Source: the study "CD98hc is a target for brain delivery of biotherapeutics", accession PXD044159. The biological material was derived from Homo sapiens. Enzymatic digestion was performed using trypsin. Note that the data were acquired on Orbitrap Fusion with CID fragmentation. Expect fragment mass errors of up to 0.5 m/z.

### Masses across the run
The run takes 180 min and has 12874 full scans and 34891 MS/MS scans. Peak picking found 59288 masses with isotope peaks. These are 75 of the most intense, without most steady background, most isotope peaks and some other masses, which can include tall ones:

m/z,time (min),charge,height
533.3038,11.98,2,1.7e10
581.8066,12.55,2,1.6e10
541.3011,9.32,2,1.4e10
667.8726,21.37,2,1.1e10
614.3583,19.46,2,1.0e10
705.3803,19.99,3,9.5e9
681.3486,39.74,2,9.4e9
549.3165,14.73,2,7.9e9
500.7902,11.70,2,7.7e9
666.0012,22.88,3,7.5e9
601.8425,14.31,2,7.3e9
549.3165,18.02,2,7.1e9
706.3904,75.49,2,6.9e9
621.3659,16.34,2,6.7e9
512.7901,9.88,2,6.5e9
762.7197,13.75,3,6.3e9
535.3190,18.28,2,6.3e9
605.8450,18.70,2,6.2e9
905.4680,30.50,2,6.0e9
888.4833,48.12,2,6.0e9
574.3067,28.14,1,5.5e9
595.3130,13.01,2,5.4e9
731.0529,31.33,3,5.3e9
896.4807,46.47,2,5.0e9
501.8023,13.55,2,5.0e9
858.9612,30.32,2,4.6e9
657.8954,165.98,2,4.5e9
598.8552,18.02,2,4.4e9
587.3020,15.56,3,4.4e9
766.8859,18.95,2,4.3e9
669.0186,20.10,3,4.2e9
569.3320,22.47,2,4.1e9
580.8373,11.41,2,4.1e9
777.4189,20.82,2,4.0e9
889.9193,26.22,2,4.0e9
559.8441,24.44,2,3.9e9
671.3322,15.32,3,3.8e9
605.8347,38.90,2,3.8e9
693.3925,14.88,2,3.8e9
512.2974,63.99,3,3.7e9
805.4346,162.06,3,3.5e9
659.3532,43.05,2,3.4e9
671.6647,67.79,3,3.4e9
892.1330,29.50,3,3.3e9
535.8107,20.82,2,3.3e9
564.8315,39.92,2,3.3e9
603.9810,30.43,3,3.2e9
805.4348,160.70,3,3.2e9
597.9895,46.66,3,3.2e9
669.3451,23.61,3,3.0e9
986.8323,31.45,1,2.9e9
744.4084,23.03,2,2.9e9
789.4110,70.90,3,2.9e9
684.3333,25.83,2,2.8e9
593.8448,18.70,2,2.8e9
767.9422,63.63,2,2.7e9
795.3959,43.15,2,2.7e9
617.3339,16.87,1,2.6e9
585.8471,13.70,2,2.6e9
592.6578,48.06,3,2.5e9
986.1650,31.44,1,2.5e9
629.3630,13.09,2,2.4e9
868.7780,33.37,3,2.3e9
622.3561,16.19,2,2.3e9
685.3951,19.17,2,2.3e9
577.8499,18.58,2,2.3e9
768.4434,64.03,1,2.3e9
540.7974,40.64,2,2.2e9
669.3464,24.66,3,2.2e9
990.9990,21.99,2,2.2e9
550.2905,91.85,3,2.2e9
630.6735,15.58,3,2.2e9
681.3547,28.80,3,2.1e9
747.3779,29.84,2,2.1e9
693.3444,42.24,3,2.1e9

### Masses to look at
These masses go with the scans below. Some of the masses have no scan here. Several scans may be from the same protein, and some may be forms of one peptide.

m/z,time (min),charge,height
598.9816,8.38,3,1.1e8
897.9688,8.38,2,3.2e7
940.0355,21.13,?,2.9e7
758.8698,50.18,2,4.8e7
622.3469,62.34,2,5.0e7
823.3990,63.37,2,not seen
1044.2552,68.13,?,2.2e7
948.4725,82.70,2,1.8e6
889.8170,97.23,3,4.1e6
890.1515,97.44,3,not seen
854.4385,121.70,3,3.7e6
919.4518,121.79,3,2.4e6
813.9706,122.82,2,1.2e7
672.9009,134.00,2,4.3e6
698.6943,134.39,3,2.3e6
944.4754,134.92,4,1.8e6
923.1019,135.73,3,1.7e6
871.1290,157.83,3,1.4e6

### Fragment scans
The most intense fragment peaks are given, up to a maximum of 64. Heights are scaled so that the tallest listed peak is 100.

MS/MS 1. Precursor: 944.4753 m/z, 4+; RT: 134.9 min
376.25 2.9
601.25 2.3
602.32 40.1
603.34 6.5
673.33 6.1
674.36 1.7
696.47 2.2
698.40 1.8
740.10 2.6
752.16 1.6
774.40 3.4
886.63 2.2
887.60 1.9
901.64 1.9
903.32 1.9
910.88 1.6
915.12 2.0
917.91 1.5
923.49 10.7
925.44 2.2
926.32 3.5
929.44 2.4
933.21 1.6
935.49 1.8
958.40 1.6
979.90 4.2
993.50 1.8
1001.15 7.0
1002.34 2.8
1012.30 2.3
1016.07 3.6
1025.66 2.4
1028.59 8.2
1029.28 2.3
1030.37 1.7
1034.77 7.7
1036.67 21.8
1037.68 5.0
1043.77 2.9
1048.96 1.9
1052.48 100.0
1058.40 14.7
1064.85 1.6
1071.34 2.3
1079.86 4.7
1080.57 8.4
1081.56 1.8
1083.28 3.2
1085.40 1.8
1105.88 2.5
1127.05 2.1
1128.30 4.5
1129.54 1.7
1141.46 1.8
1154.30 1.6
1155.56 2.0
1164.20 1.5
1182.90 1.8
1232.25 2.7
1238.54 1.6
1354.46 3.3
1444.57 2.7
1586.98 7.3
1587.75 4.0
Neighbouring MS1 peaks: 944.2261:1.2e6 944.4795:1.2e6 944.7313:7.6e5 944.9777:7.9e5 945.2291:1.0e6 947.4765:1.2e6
Top hit: (tmt)-SVGGSEHPPQWSPNGVLLSPEDEEELTAPEK(tmt) isolated at M+1
Est. probability: 20%
Competing matches: (tmt)-SVGGSEHPPQWSPN(deam)GVLLSPEDEEELTAPEK(tmt), probability 10%
Peak annotations (first sequence): y_1 at 376.25; y_3 at 602.32; y_4 at 673.33; y_4 isotope at 674.36; b_11^2 at 696.47; b_12^2 at 740.10; y_5 at 774.40; b_16^2 at 923.49; b_17^2 at 979.90; b_18^2 at 1036.67; b_28^2 at 1586.98

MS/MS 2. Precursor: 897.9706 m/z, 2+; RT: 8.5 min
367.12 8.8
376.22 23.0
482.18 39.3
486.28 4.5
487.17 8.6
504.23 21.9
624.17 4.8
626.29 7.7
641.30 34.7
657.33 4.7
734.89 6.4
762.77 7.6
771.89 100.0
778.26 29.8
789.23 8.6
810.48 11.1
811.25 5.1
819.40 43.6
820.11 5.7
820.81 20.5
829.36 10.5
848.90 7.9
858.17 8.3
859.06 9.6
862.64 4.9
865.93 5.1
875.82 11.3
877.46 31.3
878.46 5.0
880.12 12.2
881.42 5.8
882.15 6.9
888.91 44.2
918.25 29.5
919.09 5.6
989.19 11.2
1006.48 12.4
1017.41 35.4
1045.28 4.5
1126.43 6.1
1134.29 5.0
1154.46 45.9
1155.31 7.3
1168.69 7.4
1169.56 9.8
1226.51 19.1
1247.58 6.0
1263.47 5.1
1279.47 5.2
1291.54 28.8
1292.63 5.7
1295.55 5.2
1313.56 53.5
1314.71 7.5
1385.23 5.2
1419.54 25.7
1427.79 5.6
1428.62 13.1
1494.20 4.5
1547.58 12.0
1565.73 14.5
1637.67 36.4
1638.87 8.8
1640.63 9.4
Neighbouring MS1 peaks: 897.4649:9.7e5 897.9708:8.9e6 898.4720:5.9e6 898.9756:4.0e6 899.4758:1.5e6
Top hit: (tmt)-HDSGYEVHHQK(tmt)
Est. probability: 99%
Peak annotations: b_1 at 367.12; y_1 at 376.22; b_2 at 482.18; y_2-18 at 486.28; y_2-17 at 487.17; y_2 at 504.23; b_4 at 626.29; y_3 at 641.30; y_9^2 at 657.33; y_4 at 778.26; b_5 at 789.23; y_5 at 877.46; y_5 isotope at 878.46; p-18^2 at 888.91; b_6 at 918.25; b_6 isotope at 919.09; y_6 at 1006.48; b_7 at 1017.41; a_8 at 1126.43; b_8 at 1154.46; b_8 isotope at 1155.31; y_7 at 1169.56; y_8 at 1226.51; a_9 at 1263.47; b_9 at 1291.54; b_9 isotope at 1292.63; y_9-18 at 1295.55; y_9 at 1313.56; y_9 isotope at 1314.71; b_10 at 1419.54; y_10 at 1428.62

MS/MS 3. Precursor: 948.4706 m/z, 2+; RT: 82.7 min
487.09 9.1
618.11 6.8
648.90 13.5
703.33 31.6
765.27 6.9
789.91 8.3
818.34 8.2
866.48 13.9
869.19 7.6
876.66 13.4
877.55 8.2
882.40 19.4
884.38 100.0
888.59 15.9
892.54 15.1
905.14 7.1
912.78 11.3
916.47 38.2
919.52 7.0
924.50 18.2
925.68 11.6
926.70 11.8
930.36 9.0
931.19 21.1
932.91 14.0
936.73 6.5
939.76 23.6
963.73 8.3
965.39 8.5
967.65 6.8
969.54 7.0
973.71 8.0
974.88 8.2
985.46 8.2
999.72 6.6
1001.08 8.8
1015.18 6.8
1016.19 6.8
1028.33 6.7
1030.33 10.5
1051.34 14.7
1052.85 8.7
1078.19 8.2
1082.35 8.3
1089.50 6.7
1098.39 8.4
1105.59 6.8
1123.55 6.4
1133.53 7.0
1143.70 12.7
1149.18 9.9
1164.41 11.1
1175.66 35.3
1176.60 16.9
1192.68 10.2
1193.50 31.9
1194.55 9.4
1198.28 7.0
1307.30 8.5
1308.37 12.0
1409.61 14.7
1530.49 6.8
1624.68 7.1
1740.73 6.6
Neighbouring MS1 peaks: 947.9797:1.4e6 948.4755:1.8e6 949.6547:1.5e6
Top hit: (tmt)-QETDYVLNNGFNPR
Est. probability: 90%
Peak annotations: b_2 at 487.09; b_4 at 703.33; y_7 at 818.34; b_5 at 866.48; y_8 at 931.19; b_6 at 965.39; y_9 at 1030.33; b_8 at 1192.68; y_10 at 1193.50; y_10 isotope at 1194.55; y_11 at 1308.37; y_12 at 1409.61; b_12 at 1624.68

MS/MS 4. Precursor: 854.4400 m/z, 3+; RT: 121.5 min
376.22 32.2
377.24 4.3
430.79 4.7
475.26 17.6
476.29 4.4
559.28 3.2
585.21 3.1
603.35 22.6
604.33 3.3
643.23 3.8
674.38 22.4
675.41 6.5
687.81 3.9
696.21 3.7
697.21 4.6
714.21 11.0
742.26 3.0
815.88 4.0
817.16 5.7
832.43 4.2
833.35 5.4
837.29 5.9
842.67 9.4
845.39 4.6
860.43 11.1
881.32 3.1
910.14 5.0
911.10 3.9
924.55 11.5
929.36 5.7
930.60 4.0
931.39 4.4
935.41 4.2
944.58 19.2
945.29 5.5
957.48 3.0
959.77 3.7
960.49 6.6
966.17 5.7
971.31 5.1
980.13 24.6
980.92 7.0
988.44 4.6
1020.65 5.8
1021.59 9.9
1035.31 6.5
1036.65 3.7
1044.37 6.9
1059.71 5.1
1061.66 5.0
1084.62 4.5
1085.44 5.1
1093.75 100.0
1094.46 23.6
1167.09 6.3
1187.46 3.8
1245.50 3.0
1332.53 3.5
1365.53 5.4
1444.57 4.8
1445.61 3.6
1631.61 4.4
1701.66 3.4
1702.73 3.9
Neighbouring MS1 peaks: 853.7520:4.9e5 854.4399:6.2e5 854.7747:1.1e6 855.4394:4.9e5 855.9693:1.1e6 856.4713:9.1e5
Top hit: LSQNSLASQEEGSLGEAWAQVK(tmt)
Est. probability: 99%
Peak annotations: y_1 at 376.22; y_1 isotope at 377.24; y_5^2 at 430.79; y_2 at 475.26; y_2 isotope at 476.29; y_8^2 at 559.28; y_3 at 603.35; y_3 isotope at 604.33; b_6 at 643.23; y_4 at 674.38; y_4 isotope at 675.41; y_11^2 at 687.81; b_7-18 at 696.21; b_7 at 714.21; b_15-18^2 at 742.26; b_16^2 at 815.88; b_17-18^2 or b_17-17^2 at 842.67; y_5 at 860.43; y_15^2 at 924.55; b_9 at 929.36; y_6 at 931.39; b_18-18^2 at 935.41; b_18^2 at 944.58; b_19^2 at 980.13; b_21^2 at 1093.75; b_11 at 1187.46; b_14 at 1444.57; b_14 isotope at 1445.61; b_17 at 1701.66; b_17 isotope at 1702.73

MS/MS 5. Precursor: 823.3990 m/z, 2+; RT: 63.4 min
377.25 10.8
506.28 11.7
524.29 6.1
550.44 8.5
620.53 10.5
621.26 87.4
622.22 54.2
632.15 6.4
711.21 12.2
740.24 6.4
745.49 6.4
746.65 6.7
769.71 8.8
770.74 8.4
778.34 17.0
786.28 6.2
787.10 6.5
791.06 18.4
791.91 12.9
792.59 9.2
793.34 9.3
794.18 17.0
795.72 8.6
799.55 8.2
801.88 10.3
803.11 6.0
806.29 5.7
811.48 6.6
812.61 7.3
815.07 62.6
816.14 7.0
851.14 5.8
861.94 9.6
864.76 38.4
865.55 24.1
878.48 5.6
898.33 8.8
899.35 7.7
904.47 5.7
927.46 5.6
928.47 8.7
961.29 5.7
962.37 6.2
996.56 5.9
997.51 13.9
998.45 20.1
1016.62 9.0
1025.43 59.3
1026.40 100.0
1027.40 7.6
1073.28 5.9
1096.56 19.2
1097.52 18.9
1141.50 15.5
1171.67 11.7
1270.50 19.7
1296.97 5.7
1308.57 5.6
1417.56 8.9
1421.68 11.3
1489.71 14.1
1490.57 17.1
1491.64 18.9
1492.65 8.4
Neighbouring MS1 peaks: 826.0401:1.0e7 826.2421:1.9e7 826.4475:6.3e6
Top hit: (tmt)-FEDGGYVVC(cam)NTR
Est. probability: 45%
Peak annotations: b_1 at 377.25; b_2 at 506.28; y_4 at 550.44; b_3 at 621.26; b_6 at 898.33; b_7 at 997.51; y_9 at 1025.43; b_8 at 1096.56

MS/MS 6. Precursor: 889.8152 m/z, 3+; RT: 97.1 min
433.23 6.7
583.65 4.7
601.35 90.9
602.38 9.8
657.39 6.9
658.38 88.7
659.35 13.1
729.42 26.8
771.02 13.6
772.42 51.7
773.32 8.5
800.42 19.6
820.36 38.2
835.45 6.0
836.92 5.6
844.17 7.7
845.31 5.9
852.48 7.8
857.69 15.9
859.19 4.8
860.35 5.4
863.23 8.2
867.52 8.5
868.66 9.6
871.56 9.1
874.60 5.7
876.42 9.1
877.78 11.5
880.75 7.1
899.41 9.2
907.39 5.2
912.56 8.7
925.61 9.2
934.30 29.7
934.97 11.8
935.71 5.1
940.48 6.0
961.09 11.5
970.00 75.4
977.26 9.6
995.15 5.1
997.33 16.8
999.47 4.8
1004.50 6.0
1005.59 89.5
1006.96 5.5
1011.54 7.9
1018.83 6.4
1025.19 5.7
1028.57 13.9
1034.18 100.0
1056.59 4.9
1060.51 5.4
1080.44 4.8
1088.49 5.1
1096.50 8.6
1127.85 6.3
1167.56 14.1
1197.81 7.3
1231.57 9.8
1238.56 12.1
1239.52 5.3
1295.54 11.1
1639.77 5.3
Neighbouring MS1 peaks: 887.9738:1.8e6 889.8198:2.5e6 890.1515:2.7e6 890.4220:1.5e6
Top hit: (tmt)-VENSIPAAGETQNVEVAAGPAGK(tmt)
Est. probability: 99%
Peak annotations: y_2 at 433.23; y_4 at 601.35; y_4 isotope at 602.38; y_5 at 658.38; y_6 at 729.42; b_13^2 at 771.02; b_5 at 772.42; b_5 isotope at 773.32; y_7 at 800.42; b_14^2 at 820.36; b_6-17 at 852.48; b_15-18^2 or b_15-17^2 at 876.42; y_8 at 899.41; a_7 at 912.56; b_16-18^2 at 925.61; b_16^2 at 934.30; b_7 at 940.48; b_17-18^2 at 961.09; b_17^2 at 970.00; b_19-18^2 at 1025.19; y_9 at 1028.57; b_19^2 at 1034.18; b_14 at 1639.77

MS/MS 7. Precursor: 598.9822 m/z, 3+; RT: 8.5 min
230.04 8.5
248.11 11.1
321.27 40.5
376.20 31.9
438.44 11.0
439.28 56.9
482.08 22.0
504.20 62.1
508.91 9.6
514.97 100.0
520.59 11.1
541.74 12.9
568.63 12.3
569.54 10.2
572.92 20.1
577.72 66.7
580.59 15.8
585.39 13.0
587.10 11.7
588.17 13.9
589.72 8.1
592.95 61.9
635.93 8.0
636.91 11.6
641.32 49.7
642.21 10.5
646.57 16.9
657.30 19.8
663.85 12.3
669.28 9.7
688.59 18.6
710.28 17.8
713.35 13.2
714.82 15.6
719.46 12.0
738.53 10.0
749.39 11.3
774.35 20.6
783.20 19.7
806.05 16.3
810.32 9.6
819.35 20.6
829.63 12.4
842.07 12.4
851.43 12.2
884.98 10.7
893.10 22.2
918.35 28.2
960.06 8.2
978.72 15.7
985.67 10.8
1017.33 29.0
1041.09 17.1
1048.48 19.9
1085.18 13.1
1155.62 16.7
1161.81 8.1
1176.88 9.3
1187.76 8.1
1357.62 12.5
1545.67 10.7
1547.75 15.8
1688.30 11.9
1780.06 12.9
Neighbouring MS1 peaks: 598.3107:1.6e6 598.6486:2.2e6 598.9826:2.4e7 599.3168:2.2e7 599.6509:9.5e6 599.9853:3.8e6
Same neutral mass as scan 2, at another charge and at about the same time. Recurring here: that scan's b_2, b_6, b_7, y_1, y_2, y_3 and y_9^2.
Top hit: (tmt)-HDSGYEVHHQK(tmt)
Est. probability: 99%
Peak annotations: y_3^2 at 321.27; y_1 at 376.20; y_5^2 at 439.28; b_2 at 482.08; y_2 at 504.20; b_8^2 at 577.72; y_7^2 at 585.39; p-18^3 at 592.95; y_3 at 641.32; y_3 isotope at 642.21; b_9^2 at 646.57; y_9^2 at 657.30; b_10^2 at 710.28; y_10^2 at 714.82; b_6 at 918.35; b_7 at 1017.33

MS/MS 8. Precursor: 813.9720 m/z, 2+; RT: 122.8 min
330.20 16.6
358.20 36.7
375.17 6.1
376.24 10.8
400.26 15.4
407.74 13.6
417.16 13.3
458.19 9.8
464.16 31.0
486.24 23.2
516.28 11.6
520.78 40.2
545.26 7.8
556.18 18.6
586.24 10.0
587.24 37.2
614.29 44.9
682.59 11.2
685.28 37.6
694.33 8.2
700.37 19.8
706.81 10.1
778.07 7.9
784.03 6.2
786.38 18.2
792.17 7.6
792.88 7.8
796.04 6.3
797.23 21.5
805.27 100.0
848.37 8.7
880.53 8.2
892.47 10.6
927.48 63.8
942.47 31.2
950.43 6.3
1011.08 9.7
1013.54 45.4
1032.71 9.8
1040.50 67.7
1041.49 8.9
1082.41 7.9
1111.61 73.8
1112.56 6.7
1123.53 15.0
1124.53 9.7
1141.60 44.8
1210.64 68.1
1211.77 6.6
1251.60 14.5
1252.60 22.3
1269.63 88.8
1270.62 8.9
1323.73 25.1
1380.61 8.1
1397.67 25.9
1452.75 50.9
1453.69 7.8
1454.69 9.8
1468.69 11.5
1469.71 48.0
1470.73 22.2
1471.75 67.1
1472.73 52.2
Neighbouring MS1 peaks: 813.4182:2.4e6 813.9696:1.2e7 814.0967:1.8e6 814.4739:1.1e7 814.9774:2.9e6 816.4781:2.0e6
Top hit: (tmt)-QQQAELLAVIER
Est. probability: 99%
Peak annotations: a_1 at 330.20; b_1 at 358.20; y_3-17 at 400.26; y_3 at 417.16; a_2 at 458.19; b_2 at 486.24; y_4 at 516.28; a_3 at 586.24; y_5 at 587.24; b_3 at 614.29; b_4 at 685.28; y_6 at 700.37; a_5 at 786.38; b_5-17 at 797.23; p-18^2 at 805.27; b_6 at 927.48; y_8 at 942.47; y_9 at 1013.54; b_7 at 1040.50; b_7 isotope at 1041.49; b_8 at 1111.61; b_8 isotope at 1112.56; y_10-18 at 1123.53; y_10-18 isotope at 1124.53; y_10 at 1141.60; b_9 at 1210.64; b_9 isotope at 1211.77; y_11-18 at 1251.60; y_11-17 at 1252.60; y_11 at 1269.63; y_11 isotope at 1270.62; b_10 at 1323.73; b_11 at 1452.75; b_11 isotope at 1453.69

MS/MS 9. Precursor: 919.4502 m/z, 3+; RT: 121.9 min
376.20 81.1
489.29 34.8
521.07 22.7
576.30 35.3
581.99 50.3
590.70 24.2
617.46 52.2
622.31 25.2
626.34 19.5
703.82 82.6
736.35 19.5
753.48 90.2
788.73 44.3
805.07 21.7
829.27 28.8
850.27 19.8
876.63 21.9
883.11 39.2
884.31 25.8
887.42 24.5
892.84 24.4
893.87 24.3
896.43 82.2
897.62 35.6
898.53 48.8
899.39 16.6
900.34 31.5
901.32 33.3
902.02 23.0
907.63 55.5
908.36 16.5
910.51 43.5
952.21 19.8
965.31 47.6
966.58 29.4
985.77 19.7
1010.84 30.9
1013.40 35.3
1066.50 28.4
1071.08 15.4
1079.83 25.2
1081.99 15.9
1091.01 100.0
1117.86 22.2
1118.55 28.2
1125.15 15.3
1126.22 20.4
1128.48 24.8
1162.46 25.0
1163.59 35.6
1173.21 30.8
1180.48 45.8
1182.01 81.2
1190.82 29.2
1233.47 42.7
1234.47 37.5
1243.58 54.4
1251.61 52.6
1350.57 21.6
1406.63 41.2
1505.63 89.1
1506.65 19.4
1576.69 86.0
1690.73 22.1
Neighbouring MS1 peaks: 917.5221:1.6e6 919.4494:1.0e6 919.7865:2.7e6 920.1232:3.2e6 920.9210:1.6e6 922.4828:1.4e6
Top hit: (tmt)-EDLGGQALDDYVANTDNC(cam)SLK(tmt)
Est. probability: 99%
Peak annotations: y_1 at 376.20; y_2 at 489.29; y_3 at 576.30; y_8^2 at 590.70; b_10^2 at 622.31; y_9^2 or b_4-18 at 626.34; b_11^2 at 703.82; y_4 at 736.35; b_12^2 at 753.48; b_13^2 at 788.73; b_6 at 829.27; y_5 at 850.27; b_15-18^2 at 887.42; b_15^2 at 896.43; b_7 at 900.34; y_6 at 965.31; b_17^2 at 1010.84; b_8 at 1013.40; y_7 at 1066.50; b_18-18^2 at 1081.99; b_18^2 at 1091.01; b_9 at 1128.48; y_8-18 at 1162.46; y_8 at 1180.48; b_20-18^2 at 1182.01; b_10 at 1243.58; y_9 at 1251.61; y_10 at 1350.57; b_11 at 1406.63; b_12 at 1505.63; b_12 isotope at 1506.65; b_13 at 1576.69; b_14 at 1690.73

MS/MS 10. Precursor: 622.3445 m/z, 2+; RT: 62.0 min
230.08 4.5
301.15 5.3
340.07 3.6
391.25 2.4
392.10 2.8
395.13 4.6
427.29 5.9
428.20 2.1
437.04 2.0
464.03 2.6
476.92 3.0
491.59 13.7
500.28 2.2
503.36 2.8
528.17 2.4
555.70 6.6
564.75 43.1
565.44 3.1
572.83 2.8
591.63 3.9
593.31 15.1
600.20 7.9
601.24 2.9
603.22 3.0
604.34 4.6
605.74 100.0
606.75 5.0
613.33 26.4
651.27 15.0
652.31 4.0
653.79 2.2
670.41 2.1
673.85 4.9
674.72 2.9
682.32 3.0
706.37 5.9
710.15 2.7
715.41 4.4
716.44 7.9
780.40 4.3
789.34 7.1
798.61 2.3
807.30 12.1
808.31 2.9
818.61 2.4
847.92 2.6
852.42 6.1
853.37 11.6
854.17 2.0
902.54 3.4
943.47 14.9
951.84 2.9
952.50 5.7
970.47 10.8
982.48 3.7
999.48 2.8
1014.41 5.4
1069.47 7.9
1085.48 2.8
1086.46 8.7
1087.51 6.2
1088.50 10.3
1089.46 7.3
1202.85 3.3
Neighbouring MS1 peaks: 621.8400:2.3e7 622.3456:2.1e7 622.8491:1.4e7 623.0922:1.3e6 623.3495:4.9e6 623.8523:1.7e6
Top hit: (tmt)-AYEITYVR
Est. probability: 99%
Peak annotations: b_1 at 301.15; b_3 at 593.31; p-18^2 at 613.33; y_5 at 651.27; y_5 isotope at 652.31; b_4 at 706.37; y_6 at 780.40; b_5-18 at 789.34; b_5 at 807.30; b_5 isotope at 808.31; y_7 at 943.47; b_6-18 at 952.50; b_6 at 970.47; b_7 at 1069.47

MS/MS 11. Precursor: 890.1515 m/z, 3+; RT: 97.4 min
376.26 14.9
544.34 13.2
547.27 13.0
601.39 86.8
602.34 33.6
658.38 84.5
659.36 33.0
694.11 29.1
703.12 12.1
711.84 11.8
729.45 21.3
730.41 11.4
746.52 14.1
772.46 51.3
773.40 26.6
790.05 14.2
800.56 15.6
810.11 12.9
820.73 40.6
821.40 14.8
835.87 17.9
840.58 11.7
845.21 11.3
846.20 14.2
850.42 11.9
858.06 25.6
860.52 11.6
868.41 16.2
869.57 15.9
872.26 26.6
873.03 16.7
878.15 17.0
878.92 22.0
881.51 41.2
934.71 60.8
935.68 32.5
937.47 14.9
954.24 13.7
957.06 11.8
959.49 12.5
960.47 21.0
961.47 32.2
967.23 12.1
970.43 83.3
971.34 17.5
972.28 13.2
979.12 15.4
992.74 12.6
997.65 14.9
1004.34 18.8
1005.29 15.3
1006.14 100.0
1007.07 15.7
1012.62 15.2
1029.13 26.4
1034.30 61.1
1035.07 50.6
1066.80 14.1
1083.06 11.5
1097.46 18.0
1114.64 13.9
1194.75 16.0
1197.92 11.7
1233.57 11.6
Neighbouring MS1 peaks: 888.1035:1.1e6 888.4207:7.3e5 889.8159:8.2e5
Top hit: (tmt)-VENSIPAAGETQN(deam)VEVAAGPAGK(tmt)
Est. probability: 35%
Competing matches: (tmt)-VENSIPAAGETQ(deam)NVEVAAGPAGK(tmt), probability 25%; (tmt)-VENSIPAAGETQNVEVAAGPAGK(tmt) isolated at M+1, probability 20%
Peak annotations (first sequence): y_1 at 376.26; a_3 at 544.34; y_4 at 601.39; y_4 isotope at 602.34; y_5 at 658.38; y_6 at 729.45; y_6 isotope at 730.41; b_5 at 772.46; b_5 isotope at 773.40; y_7 at 800.56; y_8-18 at 881.51; b_16^2 at 934.71; b_17-18^2 at 961.47; b_17^2 at 970.43; b_18^2 at 1006.14; b_19^2 at 1034.30; b_20^2 at 1083.06

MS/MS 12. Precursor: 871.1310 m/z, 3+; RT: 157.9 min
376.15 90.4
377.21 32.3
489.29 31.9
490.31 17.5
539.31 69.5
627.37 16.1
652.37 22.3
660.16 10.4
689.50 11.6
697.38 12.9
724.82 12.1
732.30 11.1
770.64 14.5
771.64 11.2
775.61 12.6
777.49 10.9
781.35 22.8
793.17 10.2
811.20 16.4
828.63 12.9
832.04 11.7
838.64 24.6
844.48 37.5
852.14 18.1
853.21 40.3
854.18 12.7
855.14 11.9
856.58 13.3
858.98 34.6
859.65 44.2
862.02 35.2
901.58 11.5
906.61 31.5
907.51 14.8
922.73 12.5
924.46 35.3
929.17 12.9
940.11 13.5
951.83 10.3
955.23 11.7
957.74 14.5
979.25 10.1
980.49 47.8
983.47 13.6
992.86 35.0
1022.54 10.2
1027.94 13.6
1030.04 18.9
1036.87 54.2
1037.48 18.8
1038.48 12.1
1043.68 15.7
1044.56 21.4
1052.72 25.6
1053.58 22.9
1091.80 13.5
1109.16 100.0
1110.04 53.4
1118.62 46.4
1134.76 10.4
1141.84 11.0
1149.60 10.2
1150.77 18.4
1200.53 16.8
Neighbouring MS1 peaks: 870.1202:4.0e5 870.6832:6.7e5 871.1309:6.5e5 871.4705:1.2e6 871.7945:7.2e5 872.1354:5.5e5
Top hit: VLVVDTPSIFESQADTQELYK(tmt)
Est. probability: 99%
Peak annotations: y_1 at 376.15; y_1 isotope at 377.21; y_2 at 539.31; b_6 at 627.37; y_3 at 652.37; y_4 at 781.35; y_12^2 at 844.48; b_16^2 at 852.14; b_9 at 924.46; b_18^2 at 980.49; y_15^2 at 992.86; b_19-18^2 at 1027.94; b_19^2 at 1036.87; y_16^2 at 1043.68; b_20^2 at 1118.62; y_18^2 at 1150.77; b_11 or y_19^2 at 1200.53

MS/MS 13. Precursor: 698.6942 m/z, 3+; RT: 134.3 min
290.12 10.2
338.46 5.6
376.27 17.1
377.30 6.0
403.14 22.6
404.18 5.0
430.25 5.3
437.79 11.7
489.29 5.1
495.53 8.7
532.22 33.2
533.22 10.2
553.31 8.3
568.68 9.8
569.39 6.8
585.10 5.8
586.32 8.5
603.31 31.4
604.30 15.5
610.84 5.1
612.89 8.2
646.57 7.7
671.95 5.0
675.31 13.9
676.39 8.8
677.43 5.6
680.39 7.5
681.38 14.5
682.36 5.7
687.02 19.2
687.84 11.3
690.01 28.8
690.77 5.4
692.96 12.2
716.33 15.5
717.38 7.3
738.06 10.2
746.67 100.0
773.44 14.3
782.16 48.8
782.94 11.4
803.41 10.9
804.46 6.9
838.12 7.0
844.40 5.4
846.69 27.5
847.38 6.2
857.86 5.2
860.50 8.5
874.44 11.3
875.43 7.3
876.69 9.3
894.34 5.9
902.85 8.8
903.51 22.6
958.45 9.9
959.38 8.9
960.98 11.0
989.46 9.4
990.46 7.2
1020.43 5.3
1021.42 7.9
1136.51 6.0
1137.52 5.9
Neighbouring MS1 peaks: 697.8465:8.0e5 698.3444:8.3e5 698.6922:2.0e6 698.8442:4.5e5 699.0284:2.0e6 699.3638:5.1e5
Top hit: (tmt)-FPLESAFDPDVGTNSLR
Est. probability: 98%
Peak annotations: y_4 at 489.29; b_8^2 at 568.68; y_11^2 at 610.84; y_12^2 at 646.57; b_10^2 at 675.31; y_13^2 at 690.01; p-18^3 at 692.96; b_4 at 716.33; b_4 isotope at 717.38; y_7 at 746.67; b_5 or b_13^2 at 803.41; y_8-17 at 844.40; b_14^2 at 860.50; b_6 at 874.44; b_6 isotope at 875.43; y_9 at 958.45; b_16^2 at 960.98; b_7 at 1021.42; b_8 at 1136.51

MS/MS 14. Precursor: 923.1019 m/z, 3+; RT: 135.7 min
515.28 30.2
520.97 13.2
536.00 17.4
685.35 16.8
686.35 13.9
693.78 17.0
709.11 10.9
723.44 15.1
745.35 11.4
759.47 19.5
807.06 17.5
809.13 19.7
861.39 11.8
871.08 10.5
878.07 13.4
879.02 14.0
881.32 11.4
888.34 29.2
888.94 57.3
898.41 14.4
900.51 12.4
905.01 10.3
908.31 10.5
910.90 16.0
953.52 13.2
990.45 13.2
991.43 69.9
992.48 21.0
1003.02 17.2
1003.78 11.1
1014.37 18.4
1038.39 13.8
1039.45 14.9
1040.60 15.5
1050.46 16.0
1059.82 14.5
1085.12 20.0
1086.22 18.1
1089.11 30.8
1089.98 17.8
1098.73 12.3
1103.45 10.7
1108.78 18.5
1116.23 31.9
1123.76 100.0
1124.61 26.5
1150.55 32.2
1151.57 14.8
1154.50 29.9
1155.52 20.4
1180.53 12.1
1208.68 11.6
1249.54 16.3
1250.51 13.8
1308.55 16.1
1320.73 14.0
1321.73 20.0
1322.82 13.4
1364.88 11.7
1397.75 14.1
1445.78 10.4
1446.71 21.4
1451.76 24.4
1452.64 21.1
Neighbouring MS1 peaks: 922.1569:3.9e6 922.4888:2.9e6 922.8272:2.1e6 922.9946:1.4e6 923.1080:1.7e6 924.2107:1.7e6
Top hit: (tmt)-AVQC(cam)TSDYPEHVC(cam)EVLLTMER isolated at M+1
Est. probability: 80%
Competing matches: (tmt)-AVQ(deam)C(cam)TSDYPEHVC(cam)EVLLTMER, probability 5%
Peak annotations (first sequence): y_11^2 or y_17^3 at 693.78; y_6-17 at 745.35; b_11^2 at 759.47; y_13^2 at 807.06; b_12^2 at 809.13; y_7 at 861.39; y_14^2 at 888.34; b_14^2 at 953.52; y_8 at 990.45; b_7 at 991.43; b_7 isotope at 992.48; b_15^2 at 1003.02; b_16^2 at 1059.82; b_17^2 at 1116.23; y_9 at 1150.55; y_9 isotope at 1151.57; b_8 at 1154.50; b_8 isotope at 1155.52; y_10 at 1249.54; y_10 isotope at 1250.51

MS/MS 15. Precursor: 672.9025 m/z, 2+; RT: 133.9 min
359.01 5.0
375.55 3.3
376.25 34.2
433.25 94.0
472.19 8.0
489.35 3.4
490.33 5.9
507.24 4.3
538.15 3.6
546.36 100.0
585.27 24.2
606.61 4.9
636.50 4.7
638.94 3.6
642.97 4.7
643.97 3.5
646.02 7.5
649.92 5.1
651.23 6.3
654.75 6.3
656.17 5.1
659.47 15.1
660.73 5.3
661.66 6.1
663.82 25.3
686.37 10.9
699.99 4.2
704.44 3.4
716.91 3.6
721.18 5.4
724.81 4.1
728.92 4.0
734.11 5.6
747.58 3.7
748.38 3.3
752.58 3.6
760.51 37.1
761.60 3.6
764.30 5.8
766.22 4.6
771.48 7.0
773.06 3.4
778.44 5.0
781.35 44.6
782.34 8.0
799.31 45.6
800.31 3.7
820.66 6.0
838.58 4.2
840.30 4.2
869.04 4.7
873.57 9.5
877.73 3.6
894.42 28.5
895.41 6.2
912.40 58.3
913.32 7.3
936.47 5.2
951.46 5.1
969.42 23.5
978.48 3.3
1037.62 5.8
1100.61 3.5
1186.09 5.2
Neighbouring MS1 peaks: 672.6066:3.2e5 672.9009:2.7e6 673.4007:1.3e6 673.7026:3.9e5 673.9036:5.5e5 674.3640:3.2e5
Top hit: DQDLITIIGK(tmt)
Est. probability: 99%
Peak annotations: b_3 at 359.01; y_1 at 376.25; y_2 at 433.25; b_4 at 472.19; y_3 at 546.36; b_5 at 585.27; y_4 at 659.47; p-18^2 at 663.82; b_6 at 686.37; y_5 at 760.51; y_5 isotope at 761.60; b_7-18 at 781.35; b_7 at 799.31; b_7 isotope at 800.31; y_6 at 873.57; b_8-18 at 894.42; b_8 at 912.40; b_8 isotope at 913.32; b_9-18 at 951.46; b_9 at 969.42

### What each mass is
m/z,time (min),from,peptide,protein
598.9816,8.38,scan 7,(tmt)-HDSGYEVHHQK(tmt),APP
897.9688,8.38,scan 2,(tmt)-HDSGYEVHHQK(tmt),APP
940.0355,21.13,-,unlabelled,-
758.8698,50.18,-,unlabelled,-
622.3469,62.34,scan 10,(tmt)-AYEITYVR,LAMC3
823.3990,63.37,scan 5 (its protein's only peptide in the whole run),(tmt)-FEDGGYVVC(cam)NTR (only a guess),"LGALS9B (or a close relative), if the peptide is right (rests on one peptide)"
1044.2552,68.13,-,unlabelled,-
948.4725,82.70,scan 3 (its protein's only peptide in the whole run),(tmt)-QETDYVLNNGFNPR,PLCD3 (rests on one peptide)
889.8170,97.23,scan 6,(tmt)-VENSIPAAGETQNVEVAAGPAGK(tmt),SART3
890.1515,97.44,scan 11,(tmt)-VENSIPAAGETQN(deam)VEVAAGPAGK(tmt) (only a guess),"SART3, if the peptide is right"
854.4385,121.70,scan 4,LSQNSLASQEEGSLGEAWAQVK(tmt),GAS7
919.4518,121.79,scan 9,(tmt)-EDLGGQALDDYVANTDNC(cam)SLK(tmt),GIMAP5
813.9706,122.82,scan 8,(tmt)-QQQAELLAVIER,GIMAP5
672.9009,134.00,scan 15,DQDLITIIGK(tmt),HDLBP
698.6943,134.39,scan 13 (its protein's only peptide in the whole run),(tmt)-FPLESAFDPDVGTNSLR,PCDH10 (rests on one peptide)
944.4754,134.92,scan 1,(tmt)-SVGGSEHPPQWSPNGVLLSPEDEEELTAPEK(tmt) isolated at M+1 (only a guess),"LAMC3, if the peptide is right"
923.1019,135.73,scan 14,(tmt)-AVQC(cam)TSDYPEHVC(cam)EVLLTMER isolated at M+1 (uncertain),SART3
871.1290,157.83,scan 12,VLVVDTPSIFESQADTQELYK(tmt),GIMAP5

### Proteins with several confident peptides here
- Scans 6 and 14: 2 peptides of Spliceosome associated factor 3, U4/U6 recycling protein (SART3, Q15020). These scans cover residues 534-554 and 647-669 of its 963 residues. Scan 11 may belong here too.
- Scans 8, 9 and 12: 3 peptides of GTPase IMAP family member 5 (GIMAP5, Q96F15). These scans cover residues 78-98, 154-174 and 198-209 of its 307 residues.